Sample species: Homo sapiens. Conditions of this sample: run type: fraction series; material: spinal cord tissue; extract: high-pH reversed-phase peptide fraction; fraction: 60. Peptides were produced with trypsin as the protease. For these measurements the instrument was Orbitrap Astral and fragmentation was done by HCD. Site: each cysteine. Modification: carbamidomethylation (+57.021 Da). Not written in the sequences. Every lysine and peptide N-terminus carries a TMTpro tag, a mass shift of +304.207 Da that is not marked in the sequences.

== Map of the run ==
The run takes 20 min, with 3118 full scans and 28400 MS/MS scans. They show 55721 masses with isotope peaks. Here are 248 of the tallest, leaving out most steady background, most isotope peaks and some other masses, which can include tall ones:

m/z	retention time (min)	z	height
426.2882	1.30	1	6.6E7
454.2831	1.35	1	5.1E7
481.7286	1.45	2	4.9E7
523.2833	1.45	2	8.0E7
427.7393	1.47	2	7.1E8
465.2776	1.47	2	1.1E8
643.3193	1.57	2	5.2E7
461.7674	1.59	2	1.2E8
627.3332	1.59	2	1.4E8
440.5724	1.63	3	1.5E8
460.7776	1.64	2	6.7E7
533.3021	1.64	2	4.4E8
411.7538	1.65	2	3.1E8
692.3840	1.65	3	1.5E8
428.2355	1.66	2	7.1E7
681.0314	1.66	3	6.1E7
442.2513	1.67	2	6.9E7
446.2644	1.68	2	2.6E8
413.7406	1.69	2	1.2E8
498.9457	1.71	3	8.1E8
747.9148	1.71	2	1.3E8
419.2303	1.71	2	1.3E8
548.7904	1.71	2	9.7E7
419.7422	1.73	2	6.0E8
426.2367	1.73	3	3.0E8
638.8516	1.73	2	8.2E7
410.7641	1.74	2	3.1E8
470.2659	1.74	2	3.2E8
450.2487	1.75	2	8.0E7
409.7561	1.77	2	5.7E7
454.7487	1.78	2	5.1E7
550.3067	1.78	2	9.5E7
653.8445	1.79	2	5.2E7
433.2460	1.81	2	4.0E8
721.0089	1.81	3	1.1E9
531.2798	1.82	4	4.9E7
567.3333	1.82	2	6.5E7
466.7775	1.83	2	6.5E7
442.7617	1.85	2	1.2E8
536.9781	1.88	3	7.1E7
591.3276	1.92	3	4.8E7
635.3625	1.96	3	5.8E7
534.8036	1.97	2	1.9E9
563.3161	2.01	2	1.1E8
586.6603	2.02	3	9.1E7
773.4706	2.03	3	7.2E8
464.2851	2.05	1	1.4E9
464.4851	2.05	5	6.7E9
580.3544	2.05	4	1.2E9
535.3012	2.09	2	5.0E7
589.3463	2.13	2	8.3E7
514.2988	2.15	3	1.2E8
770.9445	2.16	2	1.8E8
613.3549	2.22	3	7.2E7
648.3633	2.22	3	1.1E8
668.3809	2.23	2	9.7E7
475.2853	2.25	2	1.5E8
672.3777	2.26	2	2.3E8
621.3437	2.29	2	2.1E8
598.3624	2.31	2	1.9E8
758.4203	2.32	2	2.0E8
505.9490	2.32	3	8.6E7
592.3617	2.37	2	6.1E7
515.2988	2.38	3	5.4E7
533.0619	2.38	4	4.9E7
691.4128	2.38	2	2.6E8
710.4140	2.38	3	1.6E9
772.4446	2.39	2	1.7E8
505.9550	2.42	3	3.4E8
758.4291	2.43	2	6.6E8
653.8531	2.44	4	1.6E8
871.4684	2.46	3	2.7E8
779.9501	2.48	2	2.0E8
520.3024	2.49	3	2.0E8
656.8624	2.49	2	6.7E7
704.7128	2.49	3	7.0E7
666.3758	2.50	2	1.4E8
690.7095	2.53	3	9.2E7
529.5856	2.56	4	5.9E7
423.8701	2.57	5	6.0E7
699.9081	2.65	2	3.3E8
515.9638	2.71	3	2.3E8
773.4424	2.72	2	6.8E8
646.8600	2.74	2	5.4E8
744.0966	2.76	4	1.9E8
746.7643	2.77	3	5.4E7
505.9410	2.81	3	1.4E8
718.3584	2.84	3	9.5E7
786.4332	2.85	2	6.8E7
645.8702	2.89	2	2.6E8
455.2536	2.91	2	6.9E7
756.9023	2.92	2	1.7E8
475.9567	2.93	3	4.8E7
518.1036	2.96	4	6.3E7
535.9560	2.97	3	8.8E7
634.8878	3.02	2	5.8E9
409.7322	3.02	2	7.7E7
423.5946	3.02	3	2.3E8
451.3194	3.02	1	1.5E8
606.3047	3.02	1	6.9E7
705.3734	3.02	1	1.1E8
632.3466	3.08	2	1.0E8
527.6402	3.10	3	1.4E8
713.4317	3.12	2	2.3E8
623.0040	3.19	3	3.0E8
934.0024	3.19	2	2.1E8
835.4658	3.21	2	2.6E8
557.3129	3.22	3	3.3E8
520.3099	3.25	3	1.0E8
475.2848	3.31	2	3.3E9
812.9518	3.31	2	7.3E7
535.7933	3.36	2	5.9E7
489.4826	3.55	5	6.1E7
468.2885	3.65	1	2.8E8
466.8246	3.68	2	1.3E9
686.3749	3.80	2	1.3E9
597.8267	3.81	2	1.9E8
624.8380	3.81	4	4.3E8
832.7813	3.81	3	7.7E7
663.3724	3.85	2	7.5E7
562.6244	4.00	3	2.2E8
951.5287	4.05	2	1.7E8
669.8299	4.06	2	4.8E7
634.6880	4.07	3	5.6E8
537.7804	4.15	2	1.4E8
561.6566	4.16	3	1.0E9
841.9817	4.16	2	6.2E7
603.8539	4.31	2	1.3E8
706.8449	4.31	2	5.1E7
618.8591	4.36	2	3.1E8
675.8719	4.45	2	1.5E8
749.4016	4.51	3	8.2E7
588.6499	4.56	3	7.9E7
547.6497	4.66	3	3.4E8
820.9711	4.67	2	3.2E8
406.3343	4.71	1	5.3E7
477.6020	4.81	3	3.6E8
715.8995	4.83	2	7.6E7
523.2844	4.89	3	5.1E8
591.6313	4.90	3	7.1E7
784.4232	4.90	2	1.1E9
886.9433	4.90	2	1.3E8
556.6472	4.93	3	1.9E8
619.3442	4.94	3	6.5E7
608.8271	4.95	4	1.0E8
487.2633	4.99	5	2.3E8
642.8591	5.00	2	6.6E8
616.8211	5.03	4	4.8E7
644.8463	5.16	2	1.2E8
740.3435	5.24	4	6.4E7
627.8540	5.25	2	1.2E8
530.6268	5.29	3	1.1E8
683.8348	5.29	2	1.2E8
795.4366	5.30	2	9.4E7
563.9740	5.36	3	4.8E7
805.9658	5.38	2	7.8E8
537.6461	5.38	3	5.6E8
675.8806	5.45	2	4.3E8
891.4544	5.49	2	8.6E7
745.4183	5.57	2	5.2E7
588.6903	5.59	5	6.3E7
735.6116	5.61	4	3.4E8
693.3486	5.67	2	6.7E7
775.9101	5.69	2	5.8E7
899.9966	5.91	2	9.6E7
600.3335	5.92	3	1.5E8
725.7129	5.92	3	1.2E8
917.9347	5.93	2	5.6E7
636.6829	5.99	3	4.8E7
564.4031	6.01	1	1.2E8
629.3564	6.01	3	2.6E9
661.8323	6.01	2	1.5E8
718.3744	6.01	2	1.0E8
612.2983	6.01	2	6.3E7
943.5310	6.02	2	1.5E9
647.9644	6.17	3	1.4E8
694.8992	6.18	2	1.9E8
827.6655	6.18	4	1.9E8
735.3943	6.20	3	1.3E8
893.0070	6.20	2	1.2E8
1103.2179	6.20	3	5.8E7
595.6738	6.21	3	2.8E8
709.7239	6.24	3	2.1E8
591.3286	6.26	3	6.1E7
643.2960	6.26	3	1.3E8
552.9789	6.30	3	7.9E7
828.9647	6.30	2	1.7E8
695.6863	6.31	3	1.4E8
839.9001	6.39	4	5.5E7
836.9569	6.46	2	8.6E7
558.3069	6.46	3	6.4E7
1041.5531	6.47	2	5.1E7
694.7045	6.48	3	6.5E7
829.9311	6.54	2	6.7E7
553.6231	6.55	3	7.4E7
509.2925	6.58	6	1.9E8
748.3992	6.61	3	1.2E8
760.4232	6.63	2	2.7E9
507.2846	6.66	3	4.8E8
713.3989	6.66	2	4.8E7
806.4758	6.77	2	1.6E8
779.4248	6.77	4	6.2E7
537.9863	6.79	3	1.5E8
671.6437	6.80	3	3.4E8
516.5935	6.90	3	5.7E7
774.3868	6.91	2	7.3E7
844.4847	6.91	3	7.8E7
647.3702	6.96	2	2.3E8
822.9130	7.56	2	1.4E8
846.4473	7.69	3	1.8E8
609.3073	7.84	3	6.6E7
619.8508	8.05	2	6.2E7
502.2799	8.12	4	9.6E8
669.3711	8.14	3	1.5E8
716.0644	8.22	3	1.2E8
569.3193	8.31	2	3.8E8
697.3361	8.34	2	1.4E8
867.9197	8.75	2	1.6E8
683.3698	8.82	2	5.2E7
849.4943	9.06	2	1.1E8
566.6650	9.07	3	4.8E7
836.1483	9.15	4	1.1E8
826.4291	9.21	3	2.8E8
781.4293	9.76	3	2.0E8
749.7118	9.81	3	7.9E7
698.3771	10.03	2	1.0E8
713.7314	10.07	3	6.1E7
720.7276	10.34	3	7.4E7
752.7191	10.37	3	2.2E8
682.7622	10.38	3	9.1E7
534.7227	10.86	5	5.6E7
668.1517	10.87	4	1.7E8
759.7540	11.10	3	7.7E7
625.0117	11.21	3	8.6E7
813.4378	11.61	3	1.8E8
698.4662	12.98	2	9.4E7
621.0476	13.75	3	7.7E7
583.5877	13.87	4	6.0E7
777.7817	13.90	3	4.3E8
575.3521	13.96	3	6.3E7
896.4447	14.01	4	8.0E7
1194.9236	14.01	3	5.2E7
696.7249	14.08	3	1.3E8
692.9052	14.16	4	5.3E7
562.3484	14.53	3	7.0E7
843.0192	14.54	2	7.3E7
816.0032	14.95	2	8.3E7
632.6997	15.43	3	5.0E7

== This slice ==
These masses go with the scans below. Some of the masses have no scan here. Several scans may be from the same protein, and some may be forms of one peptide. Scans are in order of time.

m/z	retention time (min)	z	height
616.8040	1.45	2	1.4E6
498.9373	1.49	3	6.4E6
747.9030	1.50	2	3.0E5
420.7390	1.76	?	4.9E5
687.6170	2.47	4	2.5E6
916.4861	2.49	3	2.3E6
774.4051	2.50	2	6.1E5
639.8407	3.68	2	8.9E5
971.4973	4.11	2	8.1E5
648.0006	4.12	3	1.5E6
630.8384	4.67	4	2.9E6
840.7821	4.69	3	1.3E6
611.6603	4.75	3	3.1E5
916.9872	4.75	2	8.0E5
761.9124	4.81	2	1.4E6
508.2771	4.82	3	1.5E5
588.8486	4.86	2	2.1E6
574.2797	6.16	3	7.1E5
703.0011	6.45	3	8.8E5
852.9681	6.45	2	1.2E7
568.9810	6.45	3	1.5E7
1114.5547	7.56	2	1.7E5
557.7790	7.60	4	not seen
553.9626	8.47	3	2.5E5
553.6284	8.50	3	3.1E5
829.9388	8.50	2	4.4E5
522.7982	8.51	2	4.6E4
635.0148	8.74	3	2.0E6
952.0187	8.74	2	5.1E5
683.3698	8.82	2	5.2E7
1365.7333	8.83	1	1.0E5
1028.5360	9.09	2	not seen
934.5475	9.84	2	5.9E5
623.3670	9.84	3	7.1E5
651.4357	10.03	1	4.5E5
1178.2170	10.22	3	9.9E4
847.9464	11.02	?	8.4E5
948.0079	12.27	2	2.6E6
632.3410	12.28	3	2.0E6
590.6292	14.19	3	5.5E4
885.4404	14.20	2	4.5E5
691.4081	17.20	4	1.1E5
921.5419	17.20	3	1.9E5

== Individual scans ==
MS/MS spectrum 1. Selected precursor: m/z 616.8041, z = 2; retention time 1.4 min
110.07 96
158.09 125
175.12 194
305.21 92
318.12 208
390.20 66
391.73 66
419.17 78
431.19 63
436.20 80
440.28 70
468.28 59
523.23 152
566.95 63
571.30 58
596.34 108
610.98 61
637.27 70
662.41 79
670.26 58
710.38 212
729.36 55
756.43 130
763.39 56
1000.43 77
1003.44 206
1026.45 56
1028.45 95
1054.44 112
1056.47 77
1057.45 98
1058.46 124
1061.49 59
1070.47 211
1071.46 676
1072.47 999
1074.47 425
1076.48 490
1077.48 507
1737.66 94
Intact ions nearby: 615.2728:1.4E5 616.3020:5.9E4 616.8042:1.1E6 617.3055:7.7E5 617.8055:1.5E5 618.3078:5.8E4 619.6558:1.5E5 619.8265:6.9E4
Leading candidate: YQNSTCR
Assignment confidence: 0.99
Peak identities: 158.09 [y1-NH3], 175.12 [y1], 305.21 [intact tag], 318.12 [y2-NH3], 419.17 [y3-NH3], 431.19 [internal QNST], 436.20 [y3], 440.28 [a1], 468.28 [b1], 523.23 [y4], 596.34 [b2], 637.27 [y5], 710.38 [b3]

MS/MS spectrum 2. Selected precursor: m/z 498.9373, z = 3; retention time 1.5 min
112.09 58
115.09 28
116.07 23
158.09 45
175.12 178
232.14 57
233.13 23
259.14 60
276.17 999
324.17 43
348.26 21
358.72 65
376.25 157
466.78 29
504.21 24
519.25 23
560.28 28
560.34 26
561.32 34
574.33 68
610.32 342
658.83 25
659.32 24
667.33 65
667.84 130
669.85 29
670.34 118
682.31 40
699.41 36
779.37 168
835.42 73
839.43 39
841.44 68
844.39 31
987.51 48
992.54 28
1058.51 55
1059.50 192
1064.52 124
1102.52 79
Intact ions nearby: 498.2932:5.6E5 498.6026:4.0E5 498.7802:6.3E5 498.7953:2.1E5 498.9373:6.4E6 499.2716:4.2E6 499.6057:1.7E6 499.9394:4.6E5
Leading candidate: APSRPYQDTR
Assignment confidence: 0.99
Peak identities: 112.09 [imm R-NH3], 158.09 [y1-NH3], 175.12 [y1], 259.14 [y2-NH3], 276.17 [y2], 348.26 [a1], 358.72 [b4 2+], 376.25 [b1], 504.21 [internal PYQD], 519.25 [y4], 560.28 [y9 2+], 560.34 [b3], 610.32 [b8 2+], 682.31 [y5], 699.41 [b4-NH3], 779.37 [y6], 1102.52 [y9-NH3]

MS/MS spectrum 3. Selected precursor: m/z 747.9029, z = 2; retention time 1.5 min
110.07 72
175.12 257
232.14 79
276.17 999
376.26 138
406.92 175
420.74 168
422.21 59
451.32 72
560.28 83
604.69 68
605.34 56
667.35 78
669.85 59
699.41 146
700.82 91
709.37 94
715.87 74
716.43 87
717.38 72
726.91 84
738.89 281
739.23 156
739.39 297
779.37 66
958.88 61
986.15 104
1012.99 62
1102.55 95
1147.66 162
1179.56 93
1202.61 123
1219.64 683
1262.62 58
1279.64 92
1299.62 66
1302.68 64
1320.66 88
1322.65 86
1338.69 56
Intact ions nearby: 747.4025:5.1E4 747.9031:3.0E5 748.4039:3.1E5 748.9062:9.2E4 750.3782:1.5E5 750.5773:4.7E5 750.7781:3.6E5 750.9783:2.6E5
The same neutral mass as scan 2, in a different charge state and at about the same time. Shared peaks include scan 2's b1, y1, y2, y6 and y9 2+.
Leading candidate: APSRPYQDTR
Assignment confidence: 0.90
Peak identities: 175.12 [y1], 276.17 [y2], 376.26 [b1], 560.28 [y9 2+], 699.41 [b4-NH3], 716.43 [b4], 738.89 [precursor-H2O 2+], 739.39 [precursor-NH3 2+], 779.37 [y6], 1202.61 [b8-NH3], 1219.64 [b8], 1302.68 [b9-H2O]

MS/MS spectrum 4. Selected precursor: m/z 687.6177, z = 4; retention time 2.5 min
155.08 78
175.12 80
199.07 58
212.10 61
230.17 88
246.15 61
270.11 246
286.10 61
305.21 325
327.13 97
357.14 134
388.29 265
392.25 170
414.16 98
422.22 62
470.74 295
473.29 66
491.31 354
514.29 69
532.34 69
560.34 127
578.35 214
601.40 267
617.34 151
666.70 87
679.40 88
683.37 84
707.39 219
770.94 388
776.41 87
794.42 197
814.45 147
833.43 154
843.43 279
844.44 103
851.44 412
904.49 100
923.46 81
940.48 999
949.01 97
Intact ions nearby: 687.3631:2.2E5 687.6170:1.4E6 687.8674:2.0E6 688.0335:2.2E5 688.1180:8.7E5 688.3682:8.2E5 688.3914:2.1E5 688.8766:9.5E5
Leading candidate: SVSESGPGDSPAKPPEGSAGVAR
Assignment confidence: 0.99
Peak identities: 155.08 [internal GP], 175.12 [y1], 212.10 [internal GPG], 246.15 [y2], 270.11 [internal PGD], 305.21 [intact tag], 327.13 [internal GPGD], 357.14 [internal PGDS], 392.25 [b1], 422.22 [y9 2+], 470.74 [y10 2+], 491.31 [b2], 514.29 [y13 3+], 560.34 [b3-H2O], 578.35 [b3], 601.40 [internal PAK], 617.34 [y7], 683.37 [precursor-NH3 4+], 707.39 [b4], 770.94 [y13 2+], 776.41 [b5-H2O], 794.42 [b5], 814.45 [y14 2+], 833.43 [b6-H2O], 843.43 [y9], 851.44 [b6], 904.49 [b13 2+], 923.46 [y10-NH3], 940.48 [y10], 949.01 [y17 2+]

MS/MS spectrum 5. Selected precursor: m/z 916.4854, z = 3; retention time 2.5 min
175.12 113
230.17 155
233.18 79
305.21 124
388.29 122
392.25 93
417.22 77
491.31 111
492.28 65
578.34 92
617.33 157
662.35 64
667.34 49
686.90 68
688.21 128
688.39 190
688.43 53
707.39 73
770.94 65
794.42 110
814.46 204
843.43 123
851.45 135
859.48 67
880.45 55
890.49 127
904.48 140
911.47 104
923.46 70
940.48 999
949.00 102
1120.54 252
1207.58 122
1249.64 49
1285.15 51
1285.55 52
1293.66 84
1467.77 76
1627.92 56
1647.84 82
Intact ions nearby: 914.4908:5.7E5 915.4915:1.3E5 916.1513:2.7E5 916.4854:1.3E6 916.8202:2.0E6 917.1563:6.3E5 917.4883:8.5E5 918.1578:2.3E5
Same neutral mass as scan 4, in a different charge state and at about the same time. Shared peaks include scan 4's b13 2+, y1, y7, y9, y10, y13 2+, y14 2+ and y17 2+.
Leading candidate: SVSESGPGDSPAKPPEGSAGVAR
Assignment confidence: 0.99
Peak identities: 175.12 [y1], 305.21 [intact tag], 392.25 [b1], 491.31 [b2], 578.34 [b3], 617.33 [y7], 686.90 [y11 2+], 688.43 [internal SPAK], 707.39 [b4], 770.94 [y13 2+], 794.42 [b5], 814.46 [y14 2+], 843.43 [y9], 851.45 [b6], 904.48 [b13 2+], 923.46 [y10-NH3], 940.48 [y10], 949.00 [y17 2+], 1120.54 [b9], 1207.58 [b10], 1627.92 [y14]

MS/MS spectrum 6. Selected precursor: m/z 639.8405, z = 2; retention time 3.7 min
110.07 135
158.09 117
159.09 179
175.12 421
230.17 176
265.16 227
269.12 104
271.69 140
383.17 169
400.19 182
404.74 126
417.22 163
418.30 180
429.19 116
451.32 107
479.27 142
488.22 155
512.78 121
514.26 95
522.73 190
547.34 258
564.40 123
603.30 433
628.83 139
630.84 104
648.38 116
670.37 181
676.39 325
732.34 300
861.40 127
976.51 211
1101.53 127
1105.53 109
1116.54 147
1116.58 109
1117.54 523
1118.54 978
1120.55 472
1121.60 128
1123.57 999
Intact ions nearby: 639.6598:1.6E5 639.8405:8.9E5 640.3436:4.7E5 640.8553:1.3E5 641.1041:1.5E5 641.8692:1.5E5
Leading candidate: LEEWNQR
Assignment confidence: 0.99
Peak identities: 158.09 [y1-NH3], 159.09 [imm W], 175.12 [y1], 400.19 [y3-NH3], 417.22 [y3], 418.30 [b1], 429.19 [internal WNQ], 547.34 [b2], 603.30 [y4], 630.84 [precursor-H2O 2+], 648.38 [a3], 676.39 [b3], 732.34 [y5], 861.40 [y6], 976.51 [b5]

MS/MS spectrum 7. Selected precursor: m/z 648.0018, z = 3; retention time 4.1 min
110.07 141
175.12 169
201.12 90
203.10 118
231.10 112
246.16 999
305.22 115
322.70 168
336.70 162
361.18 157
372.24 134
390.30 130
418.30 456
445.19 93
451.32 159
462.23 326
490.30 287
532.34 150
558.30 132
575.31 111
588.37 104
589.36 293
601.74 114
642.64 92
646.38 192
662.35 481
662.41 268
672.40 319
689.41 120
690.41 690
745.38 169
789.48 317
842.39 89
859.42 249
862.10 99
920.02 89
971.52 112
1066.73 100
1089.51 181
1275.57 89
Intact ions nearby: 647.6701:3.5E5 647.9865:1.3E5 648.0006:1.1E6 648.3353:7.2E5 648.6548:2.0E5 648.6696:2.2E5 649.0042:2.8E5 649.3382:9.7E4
Leading candidate: INGTVTENM[Oxidation]SLTDAR
Assignment confidence: 0.99
Peak identities: 175.12 [y1], 201.12 [internal TV], 203.10 [internal TE-CO], 231.10 [internal TE], 246.16 [y2], 305.22 [intact tag], 361.18 [y3], 390.30 [a1], 418.30 [b1], 462.23 [y4], 532.34 [b2], 575.31 [y5], 589.36 [b3], 662.35 [y6], 662.41 [a4], 672.40 [b4-H2O], 690.41 [b4], 745.38 [y7-CH4SO], 789.48 [b5], 859.42 [y8-CH4SO], 1089.51 [y10-CH4SO]

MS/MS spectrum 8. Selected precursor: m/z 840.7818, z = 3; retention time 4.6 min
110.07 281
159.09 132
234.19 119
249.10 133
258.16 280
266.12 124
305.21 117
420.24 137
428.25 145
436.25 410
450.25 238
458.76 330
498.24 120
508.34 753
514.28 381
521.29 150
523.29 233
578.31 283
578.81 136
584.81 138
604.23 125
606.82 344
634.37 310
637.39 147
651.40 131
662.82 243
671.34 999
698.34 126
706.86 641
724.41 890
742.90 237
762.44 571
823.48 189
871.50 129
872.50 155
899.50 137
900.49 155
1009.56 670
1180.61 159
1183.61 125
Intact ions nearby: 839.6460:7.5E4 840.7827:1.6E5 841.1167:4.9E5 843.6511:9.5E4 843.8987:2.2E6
Leading candidate: DTIQHQQGEAVWVSEGK
Assignment confidence: 0.99
Peak identities: 110.07 [imm H], 159.09 [imm W], 266.12 [internal QH], 305.21 [intact tag], 420.24 [b1], 450.25 [b5 2+], 508.34 [y2], 514.28 [b6 2+], 521.29 [b2], 578.31 [b7 2+], 606.82 [b8 2+], 634.37 [b3], 637.39 [y3], 662.82 [b9-NH3 2+], 671.34 [b9 2+], 698.34 [b10-NH3 2+], 706.86 [b10 2+], 724.41 [y4], 762.44 [b4], 823.48 [y5], 871.50 [a5], 899.50 [b5], 1009.56 [y6]

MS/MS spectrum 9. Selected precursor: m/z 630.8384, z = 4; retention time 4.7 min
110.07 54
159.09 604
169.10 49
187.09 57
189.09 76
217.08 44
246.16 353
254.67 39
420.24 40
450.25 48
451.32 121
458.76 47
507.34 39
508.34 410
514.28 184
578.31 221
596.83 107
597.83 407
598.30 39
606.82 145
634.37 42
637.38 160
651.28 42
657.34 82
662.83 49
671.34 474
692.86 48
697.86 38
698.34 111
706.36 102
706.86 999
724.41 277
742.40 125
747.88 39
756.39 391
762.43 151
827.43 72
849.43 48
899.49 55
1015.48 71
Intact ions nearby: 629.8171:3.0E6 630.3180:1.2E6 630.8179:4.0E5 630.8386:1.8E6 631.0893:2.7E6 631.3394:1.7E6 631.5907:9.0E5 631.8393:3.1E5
The same neutral mass as scan 8, in a different charge state and at about the same time. The peaks in common include scan 8's b6 2+, b7 2+, b8 2+, b9 2+, b10 2+, y2, y3 and y4.
Leading candidate: DTIQHQQGEAVWVSEGK
Assignment confidence: 0.99
Peak identities: 110.07 [imm H], 159.09 [imm W], 189.09 [internal SE-CO], 217.08 [internal SE], 254.67 [y2 2+], 420.24 [b1], 450.25 [b5 2+], 451.32 [y1], 508.34 [y2], 514.28 [b6 2+], 578.31 [b7 2+], 598.30 [b8-NH3 2+], 606.82 [b8 2+], 634.37 [b3], 637.38 [y3], 662.83 [b9-NH3 2+], 671.34 [b9 2+], 697.86 [b10-H2O 2+], 698.34 [b10-NH3 2+], 706.86 [b10 2+], 724.41 [y4], 747.88 [b11-NH3 2+], 756.39 [b11 2+], 762.43 [b4], 849.43 [b12 2+], 899.49 [b5]

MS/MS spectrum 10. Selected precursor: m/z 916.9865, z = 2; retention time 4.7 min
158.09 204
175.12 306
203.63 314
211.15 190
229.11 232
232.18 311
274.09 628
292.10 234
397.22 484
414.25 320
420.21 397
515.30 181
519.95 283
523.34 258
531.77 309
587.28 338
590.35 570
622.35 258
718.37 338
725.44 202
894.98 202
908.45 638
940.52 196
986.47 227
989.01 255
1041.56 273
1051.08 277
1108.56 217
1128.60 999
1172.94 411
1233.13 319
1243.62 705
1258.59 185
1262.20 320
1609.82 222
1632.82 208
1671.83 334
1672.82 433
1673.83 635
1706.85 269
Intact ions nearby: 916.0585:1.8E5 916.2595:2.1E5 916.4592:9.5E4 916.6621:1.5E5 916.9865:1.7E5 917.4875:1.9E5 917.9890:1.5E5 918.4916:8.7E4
Leading candidate: GLDDSTGGTPLTPAAR
Assignment confidence: 0.99
Peak identities: 158.09 [y1-NH3], 175.12 [y1], 397.22 [y4-NH3], 414.25 [y4], 515.30 [y5], 590.35 [b3], 725.44 [y7], 940.52 [y10], 1041.56 [y11], 1108.56 [b9], 1128.60 [y12], 1243.62 [y13]

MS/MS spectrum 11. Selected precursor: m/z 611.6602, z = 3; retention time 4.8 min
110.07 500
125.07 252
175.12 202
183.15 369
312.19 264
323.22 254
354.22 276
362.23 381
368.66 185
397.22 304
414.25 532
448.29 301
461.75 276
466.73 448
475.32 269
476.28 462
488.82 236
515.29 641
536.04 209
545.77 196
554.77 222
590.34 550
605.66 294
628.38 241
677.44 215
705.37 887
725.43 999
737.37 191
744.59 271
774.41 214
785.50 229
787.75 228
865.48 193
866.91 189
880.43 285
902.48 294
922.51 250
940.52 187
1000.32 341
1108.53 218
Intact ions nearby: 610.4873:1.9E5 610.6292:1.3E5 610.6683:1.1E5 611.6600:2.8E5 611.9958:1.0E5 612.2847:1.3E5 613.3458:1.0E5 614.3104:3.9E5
Same neutral mass as scan 10, in a different charge state and at about the same time. Recurring here: that scan's b3, b9, y1, y4, y5, y7 and y10.
Leading candidate: GLDDSTGGTPLTPAAR
Assignment confidence: 0.99
Peak identities: 175.12 [y1], 312.19 [internal TPL], 354.22 [y7-H2O 2+], 362.23 [b1], 397.22 [y4-NH3], 414.25 [y4], 461.75 [y10-H2O 2+], 475.32 [b2], 515.29 [y5], 590.34 [b3], 605.66 [precursor-H2O 3+], 628.38 [y6], 705.37 [b4], 725.43 [y7], 922.51 [y10-H2O], 940.52 [y10], 1108.53 [b9]

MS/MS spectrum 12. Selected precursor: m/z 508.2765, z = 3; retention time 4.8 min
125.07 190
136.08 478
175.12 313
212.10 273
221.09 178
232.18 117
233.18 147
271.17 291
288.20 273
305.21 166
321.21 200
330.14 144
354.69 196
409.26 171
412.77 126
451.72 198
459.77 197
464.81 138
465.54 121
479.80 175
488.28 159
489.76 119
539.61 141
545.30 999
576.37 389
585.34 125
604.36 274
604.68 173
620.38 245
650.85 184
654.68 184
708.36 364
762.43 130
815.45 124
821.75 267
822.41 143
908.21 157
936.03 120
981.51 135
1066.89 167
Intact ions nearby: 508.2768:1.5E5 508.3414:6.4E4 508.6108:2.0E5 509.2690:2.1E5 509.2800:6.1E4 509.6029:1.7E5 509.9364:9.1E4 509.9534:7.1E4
Leading candidate: LGEPNYGAEIR
Assignment confidence: 0.99
Peak identities: 136.08 [imm Y], 175.12 [y1], 212.10 [internal PN], 221.09 [internal YG], 271.17 [y2-NH3], 288.20 [y2], 305.21 [intact tag], 354.69 [y6 2+], 451.72 [y8-NH3 2+], 488.28 [y4], 545.30 [y5], 576.37 [a3], 604.36 [b3], 708.36 [y6], 815.45 [b5], 822.41 [y7]

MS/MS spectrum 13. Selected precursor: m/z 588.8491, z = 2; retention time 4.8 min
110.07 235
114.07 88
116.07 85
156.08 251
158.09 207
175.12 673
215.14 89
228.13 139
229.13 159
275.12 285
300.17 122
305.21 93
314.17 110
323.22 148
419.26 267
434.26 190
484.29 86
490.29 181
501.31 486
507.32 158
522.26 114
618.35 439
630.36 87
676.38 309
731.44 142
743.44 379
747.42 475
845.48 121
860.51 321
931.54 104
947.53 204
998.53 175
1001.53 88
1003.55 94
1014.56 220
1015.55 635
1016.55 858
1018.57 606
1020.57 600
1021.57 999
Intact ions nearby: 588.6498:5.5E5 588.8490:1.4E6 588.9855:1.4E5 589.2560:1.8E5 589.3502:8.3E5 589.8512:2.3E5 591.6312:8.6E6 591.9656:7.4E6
Leading candidate: ELEALAAR
Assignment confidence: 0.99
Peak identities: 158.09 [y1-NH3], 175.12 [y1], 229.13 [y2-NH3], 300.17 [y3-NH3], 305.21 [intact tag], 314.17 [internal LEA], 434.26 [b1], 484.29 [y5-NH3], 501.31 [y5], 676.38 [b3], 743.44 [y7], 747.42 [b4], 860.51 [b5], 931.54 [b6]

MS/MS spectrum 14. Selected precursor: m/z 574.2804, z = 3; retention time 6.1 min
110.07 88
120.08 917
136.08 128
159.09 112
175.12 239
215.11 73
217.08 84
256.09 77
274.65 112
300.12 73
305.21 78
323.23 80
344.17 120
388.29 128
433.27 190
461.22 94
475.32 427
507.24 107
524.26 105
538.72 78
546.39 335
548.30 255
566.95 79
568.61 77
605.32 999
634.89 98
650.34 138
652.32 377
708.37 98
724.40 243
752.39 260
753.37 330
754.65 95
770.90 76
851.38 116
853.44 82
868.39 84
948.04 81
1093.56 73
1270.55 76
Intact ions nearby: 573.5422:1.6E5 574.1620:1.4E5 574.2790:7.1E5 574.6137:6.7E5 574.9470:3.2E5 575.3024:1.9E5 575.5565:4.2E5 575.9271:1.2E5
Leading candidate: QDGFTDTGAYWR
Assignment confidence: 0.99
Peak identities: 120.08 [imm F], 136.08 [imm Y], 159.09 [imm W], 175.12 [y1], 217.08 [internal TD], 305.21 [intact tag], 344.17 [y2-NH3], 433.27 [b1], 507.24 [y3-NH3], 524.26 [y3], 548.30 [b2], 568.61 [precursor-NH3 3+], 605.32 [b3], 652.32 [y5], 724.40 [a4], 752.39 [b4], 753.37 [y6], 853.44 [b5], 868.39 [y7], 1270.55 [y11-H2O]

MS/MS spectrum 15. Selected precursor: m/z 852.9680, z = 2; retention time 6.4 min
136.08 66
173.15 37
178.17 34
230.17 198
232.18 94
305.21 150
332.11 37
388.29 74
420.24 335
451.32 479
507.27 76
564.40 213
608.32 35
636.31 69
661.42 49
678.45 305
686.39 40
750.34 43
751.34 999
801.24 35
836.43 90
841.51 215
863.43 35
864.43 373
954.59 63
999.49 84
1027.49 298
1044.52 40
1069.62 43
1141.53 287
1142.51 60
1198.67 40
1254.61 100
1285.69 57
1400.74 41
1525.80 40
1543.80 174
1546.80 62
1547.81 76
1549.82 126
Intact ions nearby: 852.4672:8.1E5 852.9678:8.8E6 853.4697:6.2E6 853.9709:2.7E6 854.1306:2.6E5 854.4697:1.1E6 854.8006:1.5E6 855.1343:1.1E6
Leading candidate: DSEDIYNLK
Assignment confidence: 0.99
Peak identities: 136.08 [imm Y], 305.21 [intact tag], 332.11 [internal SED], 420.24 [b1], 451.32 [y1], 507.27 [b2], 564.40 [y2], 608.32 [a3], 636.31 [b3], 661.42 [y3-NH3], 678.45 [y3], 751.34 [b4], 836.43 [a5], 841.51 [y4], 864.43 [b5], 954.59 [y5], 999.49 [a6], 1027.49 [b6], 1069.62 [y6], 1141.53 [b7], 1198.67 [y7], 1254.61 [b8], 1285.69 [y8]

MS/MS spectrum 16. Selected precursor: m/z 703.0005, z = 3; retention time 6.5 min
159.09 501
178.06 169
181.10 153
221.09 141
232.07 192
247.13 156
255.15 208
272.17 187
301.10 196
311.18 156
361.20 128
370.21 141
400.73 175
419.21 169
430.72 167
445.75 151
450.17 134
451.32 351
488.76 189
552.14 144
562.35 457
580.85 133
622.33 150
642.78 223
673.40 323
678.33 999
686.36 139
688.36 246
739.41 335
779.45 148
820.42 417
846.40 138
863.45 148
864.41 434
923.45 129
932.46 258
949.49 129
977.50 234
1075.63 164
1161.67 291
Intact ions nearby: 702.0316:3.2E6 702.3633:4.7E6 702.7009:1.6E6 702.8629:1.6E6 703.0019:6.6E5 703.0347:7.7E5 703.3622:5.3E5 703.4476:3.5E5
Leading candidate: EEDWICCACQK
Assignment confidence: 0.99
Peak identities: 159.09 [imm W], 370.21 [y3 2+], 451.32 [y1], 552.14 [internal CCAC], 562.35 [y2-NH3], 678.33 [b3], 739.41 [y3], 846.40 [b4-H2O], 864.41 [b4], 949.49 [a5], 977.50 [b5]

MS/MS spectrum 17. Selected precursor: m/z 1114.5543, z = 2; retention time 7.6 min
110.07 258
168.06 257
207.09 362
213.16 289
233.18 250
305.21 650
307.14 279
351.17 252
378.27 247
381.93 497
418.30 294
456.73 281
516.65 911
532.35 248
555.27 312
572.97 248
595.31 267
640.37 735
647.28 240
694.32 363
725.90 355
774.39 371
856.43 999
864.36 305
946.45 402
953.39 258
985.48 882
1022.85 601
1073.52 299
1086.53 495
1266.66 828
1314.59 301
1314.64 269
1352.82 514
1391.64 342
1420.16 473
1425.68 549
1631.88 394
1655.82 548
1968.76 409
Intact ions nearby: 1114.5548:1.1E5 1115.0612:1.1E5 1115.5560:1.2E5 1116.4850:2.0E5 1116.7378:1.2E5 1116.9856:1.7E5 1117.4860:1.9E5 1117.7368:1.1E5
Leading candidate: TFSSEEEEANYWK
Assignment confidence: 0.90
Peak identities: 305.21 [intact tag], 378.27 [a1], 640.37 [b3], 856.43 [b5], 985.48 [b6], 1314.59 [b9]

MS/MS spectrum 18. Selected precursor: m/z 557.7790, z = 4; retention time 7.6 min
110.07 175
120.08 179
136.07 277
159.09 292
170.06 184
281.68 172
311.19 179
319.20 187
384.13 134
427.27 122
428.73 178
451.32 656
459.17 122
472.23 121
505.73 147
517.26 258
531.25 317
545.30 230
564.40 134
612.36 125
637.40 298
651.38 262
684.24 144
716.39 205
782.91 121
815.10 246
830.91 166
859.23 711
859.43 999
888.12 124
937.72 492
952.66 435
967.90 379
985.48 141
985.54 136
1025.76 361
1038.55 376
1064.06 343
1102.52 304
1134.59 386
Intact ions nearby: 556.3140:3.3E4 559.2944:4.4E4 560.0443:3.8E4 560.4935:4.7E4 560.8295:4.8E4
Leading candidate: TFSSEEEEANYWK
Assignment confidence: 0.90
Peak identities: 120.08 [imm F], 136.07 [imm Y], 159.09 [imm W], 319.20 [y2 2+], 451.32 [y1], 459.17 [internal EEEA], 612.36 [a3], 637.40 [y2], 985.48 [b6], 985.54 [y5]

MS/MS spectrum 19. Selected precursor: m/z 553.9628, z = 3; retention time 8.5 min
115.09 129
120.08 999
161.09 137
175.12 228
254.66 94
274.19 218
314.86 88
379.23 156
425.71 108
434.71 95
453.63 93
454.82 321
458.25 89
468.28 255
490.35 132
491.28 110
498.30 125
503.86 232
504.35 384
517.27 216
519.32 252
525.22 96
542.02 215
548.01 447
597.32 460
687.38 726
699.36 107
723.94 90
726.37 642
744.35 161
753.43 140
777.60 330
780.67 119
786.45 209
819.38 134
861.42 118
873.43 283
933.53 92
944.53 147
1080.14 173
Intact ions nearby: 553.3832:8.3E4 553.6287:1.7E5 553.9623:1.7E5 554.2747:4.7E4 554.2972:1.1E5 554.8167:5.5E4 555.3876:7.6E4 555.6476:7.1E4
Leading candidate: YEEFVGLNEVR at M+1
Assignment confidence: 0.99
Peak identities: 120.08 [imm F], 175.12 [y1], 274.19 [y2], 458.25 [y8-H2O 2+], 468.28 [b1], 517.27 [y4], 597.32 [b2], 687.38 [y6], 726.37 [b3], 786.45 [y7], 873.43 [b4], 933.53 [y8]

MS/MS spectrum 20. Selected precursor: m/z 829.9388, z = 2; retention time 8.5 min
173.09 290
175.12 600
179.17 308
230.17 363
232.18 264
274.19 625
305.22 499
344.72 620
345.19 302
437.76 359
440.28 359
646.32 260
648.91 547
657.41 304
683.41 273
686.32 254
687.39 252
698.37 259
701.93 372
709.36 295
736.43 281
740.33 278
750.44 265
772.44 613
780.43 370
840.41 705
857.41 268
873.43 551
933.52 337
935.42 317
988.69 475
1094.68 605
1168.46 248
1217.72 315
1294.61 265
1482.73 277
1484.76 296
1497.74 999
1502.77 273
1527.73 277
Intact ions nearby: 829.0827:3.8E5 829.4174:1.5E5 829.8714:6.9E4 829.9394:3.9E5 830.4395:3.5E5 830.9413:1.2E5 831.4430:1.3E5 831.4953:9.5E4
Leading candidate: YEEFVGLNEVR
Assignment confidence: 0.99
Peak identities: 175.12 [y1], 274.19 [y2], 305.22 [intact tag], 440.28 [a1], 687.39 [y6], 698.37 [a3], 873.43 [b4], 933.52 [y8], 1484.76 [b10]

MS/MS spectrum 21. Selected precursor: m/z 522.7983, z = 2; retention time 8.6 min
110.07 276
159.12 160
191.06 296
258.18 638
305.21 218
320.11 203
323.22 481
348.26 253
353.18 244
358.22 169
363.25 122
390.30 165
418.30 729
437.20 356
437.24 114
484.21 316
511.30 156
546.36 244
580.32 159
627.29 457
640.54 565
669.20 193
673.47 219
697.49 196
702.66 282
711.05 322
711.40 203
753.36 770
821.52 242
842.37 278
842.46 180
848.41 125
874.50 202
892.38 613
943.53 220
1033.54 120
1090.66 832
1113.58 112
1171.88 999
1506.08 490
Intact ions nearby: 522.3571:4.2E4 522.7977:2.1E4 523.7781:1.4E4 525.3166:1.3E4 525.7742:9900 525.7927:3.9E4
Leading candidate: LNSHGGR
Assignment confidence: 0.60
Peak identities: 110.07 [imm H], 305.21 [intact tag], 390.30 [a1], 418.30 [b1], 627.29 [y6]

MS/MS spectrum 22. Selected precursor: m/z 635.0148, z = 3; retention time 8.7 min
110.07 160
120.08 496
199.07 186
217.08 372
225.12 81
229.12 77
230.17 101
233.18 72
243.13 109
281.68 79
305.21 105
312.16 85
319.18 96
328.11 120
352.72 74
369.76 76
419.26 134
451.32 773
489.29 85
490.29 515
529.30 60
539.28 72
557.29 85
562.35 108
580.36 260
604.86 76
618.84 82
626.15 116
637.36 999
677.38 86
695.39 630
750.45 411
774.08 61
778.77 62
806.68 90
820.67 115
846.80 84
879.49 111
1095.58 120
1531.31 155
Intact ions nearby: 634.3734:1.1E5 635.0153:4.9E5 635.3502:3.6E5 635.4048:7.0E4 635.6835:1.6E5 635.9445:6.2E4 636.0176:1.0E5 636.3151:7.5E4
Leading candidate: NAFLESELDEK
Assignment confidence: 0.99
Peak identities: 120.08 [imm F], 199.07 [internal ES-H2O], 217.08 [internal ES], 225.12 [internal LE-H2O], 229.12 [internal LD], 243.13 [internal LE], 281.68 [y2-H2O 2+], 305.21 [intact tag], 419.26 [b1], 451.32 [y1], 490.29 [b2], 562.35 [y2-H2O], 580.36 [y2], 637.36 [b3], 677.38 [y3-H2O], 695.39 [y3], 750.45 [b4], 879.49 [b5], 1095.58 [b7]

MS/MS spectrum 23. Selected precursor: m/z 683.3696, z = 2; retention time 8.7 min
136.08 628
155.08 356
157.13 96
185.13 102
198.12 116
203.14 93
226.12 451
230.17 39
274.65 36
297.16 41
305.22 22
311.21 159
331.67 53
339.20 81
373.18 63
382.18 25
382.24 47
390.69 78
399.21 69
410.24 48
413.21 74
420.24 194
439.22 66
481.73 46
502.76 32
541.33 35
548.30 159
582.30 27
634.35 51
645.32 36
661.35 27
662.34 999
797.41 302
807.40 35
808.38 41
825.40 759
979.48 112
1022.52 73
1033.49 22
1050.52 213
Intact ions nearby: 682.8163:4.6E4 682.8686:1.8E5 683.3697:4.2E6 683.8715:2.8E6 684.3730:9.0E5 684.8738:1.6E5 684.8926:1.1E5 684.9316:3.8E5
Leading candidate: DQNYPGAIAI
Assignment confidence: 0.99
Peak identities: 136.08 [imm Y], 155.08 [internal PG], 185.13 [y2-H2O], 203.14 [y2], 226.12 [internal PGA], 305.22 [intact tag], 339.20 [internal PGAI], 410.24 [internal PGAIA], 420.24 [b1], 541.33 [y6], 548.30 [b2], 634.35 [a3], 645.32 [b3-NH3], 662.34 [b3], 797.41 [a4], 807.40 [b4-H2O], 808.38 [b4-NH3], 825.40 [b4], 979.48 [b6], 1022.52 [a7], 1033.49 [b7-NH3], 1050.52 [b7]

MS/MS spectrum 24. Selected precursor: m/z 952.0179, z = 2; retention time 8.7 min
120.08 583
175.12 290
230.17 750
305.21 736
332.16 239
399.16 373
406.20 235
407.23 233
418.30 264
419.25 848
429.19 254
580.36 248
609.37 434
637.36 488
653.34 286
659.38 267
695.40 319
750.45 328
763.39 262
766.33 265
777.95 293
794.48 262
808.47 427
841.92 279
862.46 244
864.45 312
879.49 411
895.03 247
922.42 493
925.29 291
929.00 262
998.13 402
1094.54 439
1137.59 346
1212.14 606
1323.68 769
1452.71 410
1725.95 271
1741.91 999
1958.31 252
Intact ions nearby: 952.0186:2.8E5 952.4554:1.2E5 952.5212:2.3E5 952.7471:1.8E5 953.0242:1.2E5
The same neutral mass as scan 22, in a different charge state and at about the same time. Shared peaks include scan 22's b1, b3, b4, b5, y2 and y3.
Leading candidate: NAFLESELDEK
Assignment confidence: 0.99
Peak identities: 120.08 [imm F], 305.21 [intact tag], 419.25 [b1], 580.36 [y2], 609.37 [a3], 637.36 [b3], 695.40 [y3], 750.45 [b4], 808.47 [y4], 862.46 [b5-NH3], 879.49 [b5], 1323.68 [b9], 1452.71 [b10]

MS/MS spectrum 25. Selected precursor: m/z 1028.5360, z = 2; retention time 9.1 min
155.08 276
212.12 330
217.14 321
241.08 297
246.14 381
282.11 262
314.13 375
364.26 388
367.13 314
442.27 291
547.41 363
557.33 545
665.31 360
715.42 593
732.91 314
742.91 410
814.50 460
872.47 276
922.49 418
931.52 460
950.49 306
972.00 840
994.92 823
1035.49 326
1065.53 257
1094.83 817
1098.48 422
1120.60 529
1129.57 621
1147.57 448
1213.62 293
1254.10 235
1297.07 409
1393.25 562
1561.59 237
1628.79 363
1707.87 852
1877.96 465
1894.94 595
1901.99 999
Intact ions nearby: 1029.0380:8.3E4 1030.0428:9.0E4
Leading candidate: QTVEFLYEENGGIPR
Assignment confidence: 0.60
Peak identities: 442.27 [y4], 1129.57 [y10-H2O], 1147.57 [y10]

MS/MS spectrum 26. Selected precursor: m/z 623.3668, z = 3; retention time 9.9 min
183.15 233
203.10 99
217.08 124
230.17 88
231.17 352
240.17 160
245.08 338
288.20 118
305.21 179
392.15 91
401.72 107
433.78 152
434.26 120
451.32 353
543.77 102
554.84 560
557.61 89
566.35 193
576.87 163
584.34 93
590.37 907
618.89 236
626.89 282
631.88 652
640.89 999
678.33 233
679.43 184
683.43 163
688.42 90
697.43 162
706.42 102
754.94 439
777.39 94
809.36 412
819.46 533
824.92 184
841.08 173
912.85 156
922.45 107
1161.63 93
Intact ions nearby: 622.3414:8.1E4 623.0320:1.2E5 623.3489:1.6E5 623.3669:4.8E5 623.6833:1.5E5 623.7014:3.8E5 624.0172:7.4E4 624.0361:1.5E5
Leading candidate: EKLEATIN[Deamidated]ELV
Assignment confidence: 0.99
Peak identities: 217.08 [internal N[Deamidated]E-CO], 231.17 [y2], 245.08 [internal N[Deamidated]E], 305.21 [intact tag], 433.78 [b2 2+], 434.26 [b1], 554.84 [b4 2+], 590.37 [b5 2+], 631.88 [b6-H2O 2+], 640.89 [b6 2+], 688.42 [b7-H2O 2+], 697.43 [b7 2+], 754.94 [b8 2+], 819.46 [b9 2+]

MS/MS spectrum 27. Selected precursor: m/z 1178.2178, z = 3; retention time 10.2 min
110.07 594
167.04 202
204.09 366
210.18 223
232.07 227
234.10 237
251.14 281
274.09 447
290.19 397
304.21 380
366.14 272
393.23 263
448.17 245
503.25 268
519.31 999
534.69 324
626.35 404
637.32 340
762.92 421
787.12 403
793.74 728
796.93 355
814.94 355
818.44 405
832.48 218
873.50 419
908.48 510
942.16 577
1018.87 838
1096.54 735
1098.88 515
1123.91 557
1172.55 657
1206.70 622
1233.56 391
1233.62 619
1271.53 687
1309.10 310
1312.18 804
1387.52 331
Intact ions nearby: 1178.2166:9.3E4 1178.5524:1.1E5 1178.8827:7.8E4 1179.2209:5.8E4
Leading candidate: VGDTITVAAWNHSASMEEEGEDCTLSVYR at M+1
Assignment confidence: 0.60
Lower-ranked matches: TYSHRTMPSACTLVM[Oxidation]CSSVESGLPGRDGR (prob. 0.05)
Different peptides fit this precursor.
Peak identities under the best match: 110.07 [imm H], 873.50 [b6-H2O], 1271.53 [y22 2+], 1309.10 [b22-NH3 2+]

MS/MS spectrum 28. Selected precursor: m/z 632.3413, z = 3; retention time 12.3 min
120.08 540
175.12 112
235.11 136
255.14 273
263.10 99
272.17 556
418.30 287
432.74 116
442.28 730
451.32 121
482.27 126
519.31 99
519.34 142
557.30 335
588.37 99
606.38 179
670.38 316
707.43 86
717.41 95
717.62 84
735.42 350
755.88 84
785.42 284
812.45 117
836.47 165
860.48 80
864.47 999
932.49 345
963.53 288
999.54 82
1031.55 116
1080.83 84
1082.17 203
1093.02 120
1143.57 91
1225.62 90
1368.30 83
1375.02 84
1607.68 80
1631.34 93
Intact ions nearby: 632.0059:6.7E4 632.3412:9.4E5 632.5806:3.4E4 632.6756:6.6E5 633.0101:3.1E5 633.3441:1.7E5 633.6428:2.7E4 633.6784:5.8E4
Leading candidate: LTSEEVFDLDGIPR
Assignment confidence: 0.99
Peak identities: 120.08 [imm F], 175.12 [y1], 235.11 [internal FD-CO], 255.14 [y2-NH3], 263.10 [internal FD], 272.17 [y2], 418.30 [b1], 442.28 [y4], 519.34 [b2], 557.30 [y5], 588.37 [b3-H2O], 606.38 [b3], 670.38 [y6], 717.41 [b4-H2O], 735.42 [b4], 785.42 [y7], 836.47 [a5], 864.47 [b5], 932.49 [y8], 963.53 [b6], 1031.55 [y9], 1143.57 [y10-NH3], 1225.62 [b8]

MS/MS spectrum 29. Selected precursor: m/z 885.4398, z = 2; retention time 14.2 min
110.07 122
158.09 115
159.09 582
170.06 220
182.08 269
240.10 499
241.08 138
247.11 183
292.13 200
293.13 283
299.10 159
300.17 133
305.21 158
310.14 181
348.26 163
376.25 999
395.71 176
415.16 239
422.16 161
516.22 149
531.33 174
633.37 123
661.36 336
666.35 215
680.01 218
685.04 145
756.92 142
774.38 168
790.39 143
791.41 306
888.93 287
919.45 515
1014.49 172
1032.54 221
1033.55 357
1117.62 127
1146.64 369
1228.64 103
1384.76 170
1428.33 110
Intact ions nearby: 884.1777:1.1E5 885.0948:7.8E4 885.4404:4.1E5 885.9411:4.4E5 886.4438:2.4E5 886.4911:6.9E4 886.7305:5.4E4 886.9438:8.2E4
Leading candidate: APGMEELIWEQY
Assignment confidence: 0.99
Peak identities: 159.09 [imm W], 182.08 [y1], 292.13 [y2-H2O], 305.21 [intact tag], 310.14 [y2], 348.26 [a1], 376.25 [b1], 415.16 [internal PGME], 422.16 [y3-NH3], 633.37 [a4], 661.36 [b4], 919.45 [b6], 1032.54 [b7]

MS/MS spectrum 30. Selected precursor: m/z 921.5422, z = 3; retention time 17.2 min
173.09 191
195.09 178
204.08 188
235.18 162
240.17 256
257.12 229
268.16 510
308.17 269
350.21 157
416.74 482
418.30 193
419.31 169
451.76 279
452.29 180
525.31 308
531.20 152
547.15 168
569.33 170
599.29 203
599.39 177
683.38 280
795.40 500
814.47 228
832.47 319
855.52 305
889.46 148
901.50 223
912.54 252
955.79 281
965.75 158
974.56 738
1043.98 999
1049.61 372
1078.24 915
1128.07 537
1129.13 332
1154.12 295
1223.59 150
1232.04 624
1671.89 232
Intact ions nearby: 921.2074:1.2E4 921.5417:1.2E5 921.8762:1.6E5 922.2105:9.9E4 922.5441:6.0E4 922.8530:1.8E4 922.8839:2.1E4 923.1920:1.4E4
Leading candidate: LLDGEAALPAVVFLHGLFGSK
Assignment confidence: 0.90
Peak identities: 268.16 [internal PAV], 308.17 [internal LHG], 418.30 [b1], 525.31 [y7 2+], 814.47 [b5-H2O], 832.47 [b5], 855.52 [y5], 912.54 [y6], 974.56 [b7], 1049.61 [y7]

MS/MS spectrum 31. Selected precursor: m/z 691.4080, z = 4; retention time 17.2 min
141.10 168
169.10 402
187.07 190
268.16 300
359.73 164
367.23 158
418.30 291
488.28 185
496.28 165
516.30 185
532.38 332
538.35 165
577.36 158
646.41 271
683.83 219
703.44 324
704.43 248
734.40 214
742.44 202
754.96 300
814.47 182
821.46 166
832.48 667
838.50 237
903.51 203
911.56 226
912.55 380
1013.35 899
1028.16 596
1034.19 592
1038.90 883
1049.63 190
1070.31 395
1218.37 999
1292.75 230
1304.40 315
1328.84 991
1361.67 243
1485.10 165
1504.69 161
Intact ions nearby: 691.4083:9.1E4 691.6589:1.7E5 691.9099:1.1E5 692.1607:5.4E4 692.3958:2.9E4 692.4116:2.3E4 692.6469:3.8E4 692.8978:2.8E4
Same neutral mass as scan 30, in a different charge state and at about the same time. Recurring here: scan 30's b1, b5 and y6.
Leading candidate: LLDGEAALPAVVFLHGLFGSK
Assignment confidence: 0.90
Peak identities: 268.16 [internal PAV], 367.23 [internal PAVV], 418.30 [b1], 516.30 [y7-H2O 2+], 538.35 [y2], 577.36 [y3-H2O], 646.41 [b3], 742.44 [y4], 814.47 [b5-H2O], 832.48 [b5], 838.50 [y13 2+], 903.51 [b6], 912.55 [y6], 1292.75 [y9-NH3]

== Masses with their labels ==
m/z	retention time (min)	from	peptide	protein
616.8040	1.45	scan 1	YQNSTCR	Protease 1 (P15636) of Achromobacter lyticus, a contaminant
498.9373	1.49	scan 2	APSRPYQDTR	TJP2
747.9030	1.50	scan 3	APSRPYQDTR	TJP2
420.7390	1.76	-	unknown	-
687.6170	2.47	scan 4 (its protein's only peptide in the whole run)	SVSESGPGDSPAKPPEGSAGVAR	CASKIN1 (rests on one peptide)
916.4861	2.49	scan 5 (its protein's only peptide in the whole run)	SVSESGPGDSPAKPPEGSAGVAR	CASKIN1 (rests on one peptide)
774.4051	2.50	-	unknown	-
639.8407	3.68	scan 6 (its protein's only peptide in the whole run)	LEEWNQR	CLTB (rests on one peptide)
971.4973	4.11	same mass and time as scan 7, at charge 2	INGTVTENM[Oxidation]SLTDAR	TJP2
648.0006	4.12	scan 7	INGTVTENM[Oxidation]SLTDAR	TJP2
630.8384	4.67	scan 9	DTIQHQQGEAVWVSEGK	TJP2
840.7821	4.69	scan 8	DTIQHQQGEAVWVSEGK	TJP2
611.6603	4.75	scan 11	GLDDSTGGTPLTPAAR	NDE1
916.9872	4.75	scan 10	GLDDSTGGTPLTPAAR	NDE1
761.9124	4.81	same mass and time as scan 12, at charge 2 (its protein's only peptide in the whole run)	LGEPNYGAEIR	VCAN (rests on one peptide)
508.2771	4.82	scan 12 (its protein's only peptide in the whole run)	LGEPNYGAEIR	VCAN (rests on one peptide)
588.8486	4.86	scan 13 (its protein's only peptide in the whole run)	ELEALAAR	C2orf72 (rests on one peptide)
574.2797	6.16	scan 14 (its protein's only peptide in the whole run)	QDGFTDTGAYWR	ACE (rests on one peptide)
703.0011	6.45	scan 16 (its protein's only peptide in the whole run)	EEDWICCACQK	MOBP (rests on one peptide)
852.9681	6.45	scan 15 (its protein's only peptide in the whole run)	DSEDIYNLK	CMBL (rests on one peptide)
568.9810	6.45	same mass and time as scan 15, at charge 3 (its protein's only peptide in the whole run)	DSEDIYNLK	CMBL (rests on one peptide)
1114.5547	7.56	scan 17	TFSSEEEEANYWK	NDE1
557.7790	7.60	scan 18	TFSSEEEEANYWK	NDE1
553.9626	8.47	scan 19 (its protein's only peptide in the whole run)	YEEFVGLNEVR at M+1	CCDC51 (rests on one peptide)
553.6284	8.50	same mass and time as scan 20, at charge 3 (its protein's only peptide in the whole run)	YEEFVGLNEVR	CCDC51 (rests on one peptide)
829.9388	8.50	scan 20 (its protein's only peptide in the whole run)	YEEFVGLNEVR	CCDC51 (rests on one peptide)
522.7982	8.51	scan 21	LNSHGGR (uncertain)	TJP2, if the peptide is right
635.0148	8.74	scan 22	NAFLESELDEK	NDE1 (or a close relative)
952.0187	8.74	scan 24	NAFLESELDEK	NDE1 (or a close relative)
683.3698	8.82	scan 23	DQNYPGAIAI	Protease 1 (P15636) of Achromobacter lyticus, a contaminant
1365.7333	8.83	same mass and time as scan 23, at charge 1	DQNYPGAIAI	Protease 1 (P15636) of Achromobacter lyticus, a contaminant
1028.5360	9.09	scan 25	QTVEFLYEENGGIPR (uncertain)	HECTD4, if the peptide is right
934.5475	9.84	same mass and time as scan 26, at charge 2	EKLEATIN[Deamidated]ELV	TXN
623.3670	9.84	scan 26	EKLEATIN[Deamidated]ELV	TXN
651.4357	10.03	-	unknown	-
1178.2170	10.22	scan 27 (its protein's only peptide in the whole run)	VGDTITVAAWNHSASMEEEGEDCTLSVYR at M+1 (uncertain)	LUZP1, if the peptide is right (rests on one peptide)
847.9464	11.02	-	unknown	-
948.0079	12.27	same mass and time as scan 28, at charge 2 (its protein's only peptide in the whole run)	LTSEEVFDLDGIPR	PPP3CB (rests on one peptide)
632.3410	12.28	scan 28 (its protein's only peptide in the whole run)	LTSEEVFDLDGIPR	PPP3CB (rests on one peptide)
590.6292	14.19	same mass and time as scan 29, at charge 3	APGMEELIWEQY	TJP2
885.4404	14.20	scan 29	APGMEELIWEQY	TJP2
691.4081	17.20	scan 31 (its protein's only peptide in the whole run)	LLDGEAALPAVVFLHGLFGSK	ABHD11 (rests on one peptide)
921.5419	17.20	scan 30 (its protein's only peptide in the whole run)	LLDGEAALPAVVFLHGLFGSK	ABHD11 (rests on one peptide)

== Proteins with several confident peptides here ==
- Scans 1 and 23: 2 peptides of Protease 1 (P15636, Achromobacter lyticus), a common contaminant. These scans cover residues 280-286 and 343-352 of its 653 residues.
- Scans 2, 3, 7, 8, 9 and 29: 4 peptides of Tight junction protein 2 (TJP2, Q9UDY2). These scans cover residues 21-32, 353-367, 873-889 and 1145-1154 of its 1190 residues. Scan 21 may belong here too.
- Scans 10, 11, 17, 18, 22 and 24: 3 peptides of Nuclear distribution protein nudE homolog 1 (NDE1, Q9NXR1). These scans cover residues 7-19, 149-159 and 235-250 of its 335 residues. 1 of the peptides could also come from a close relative.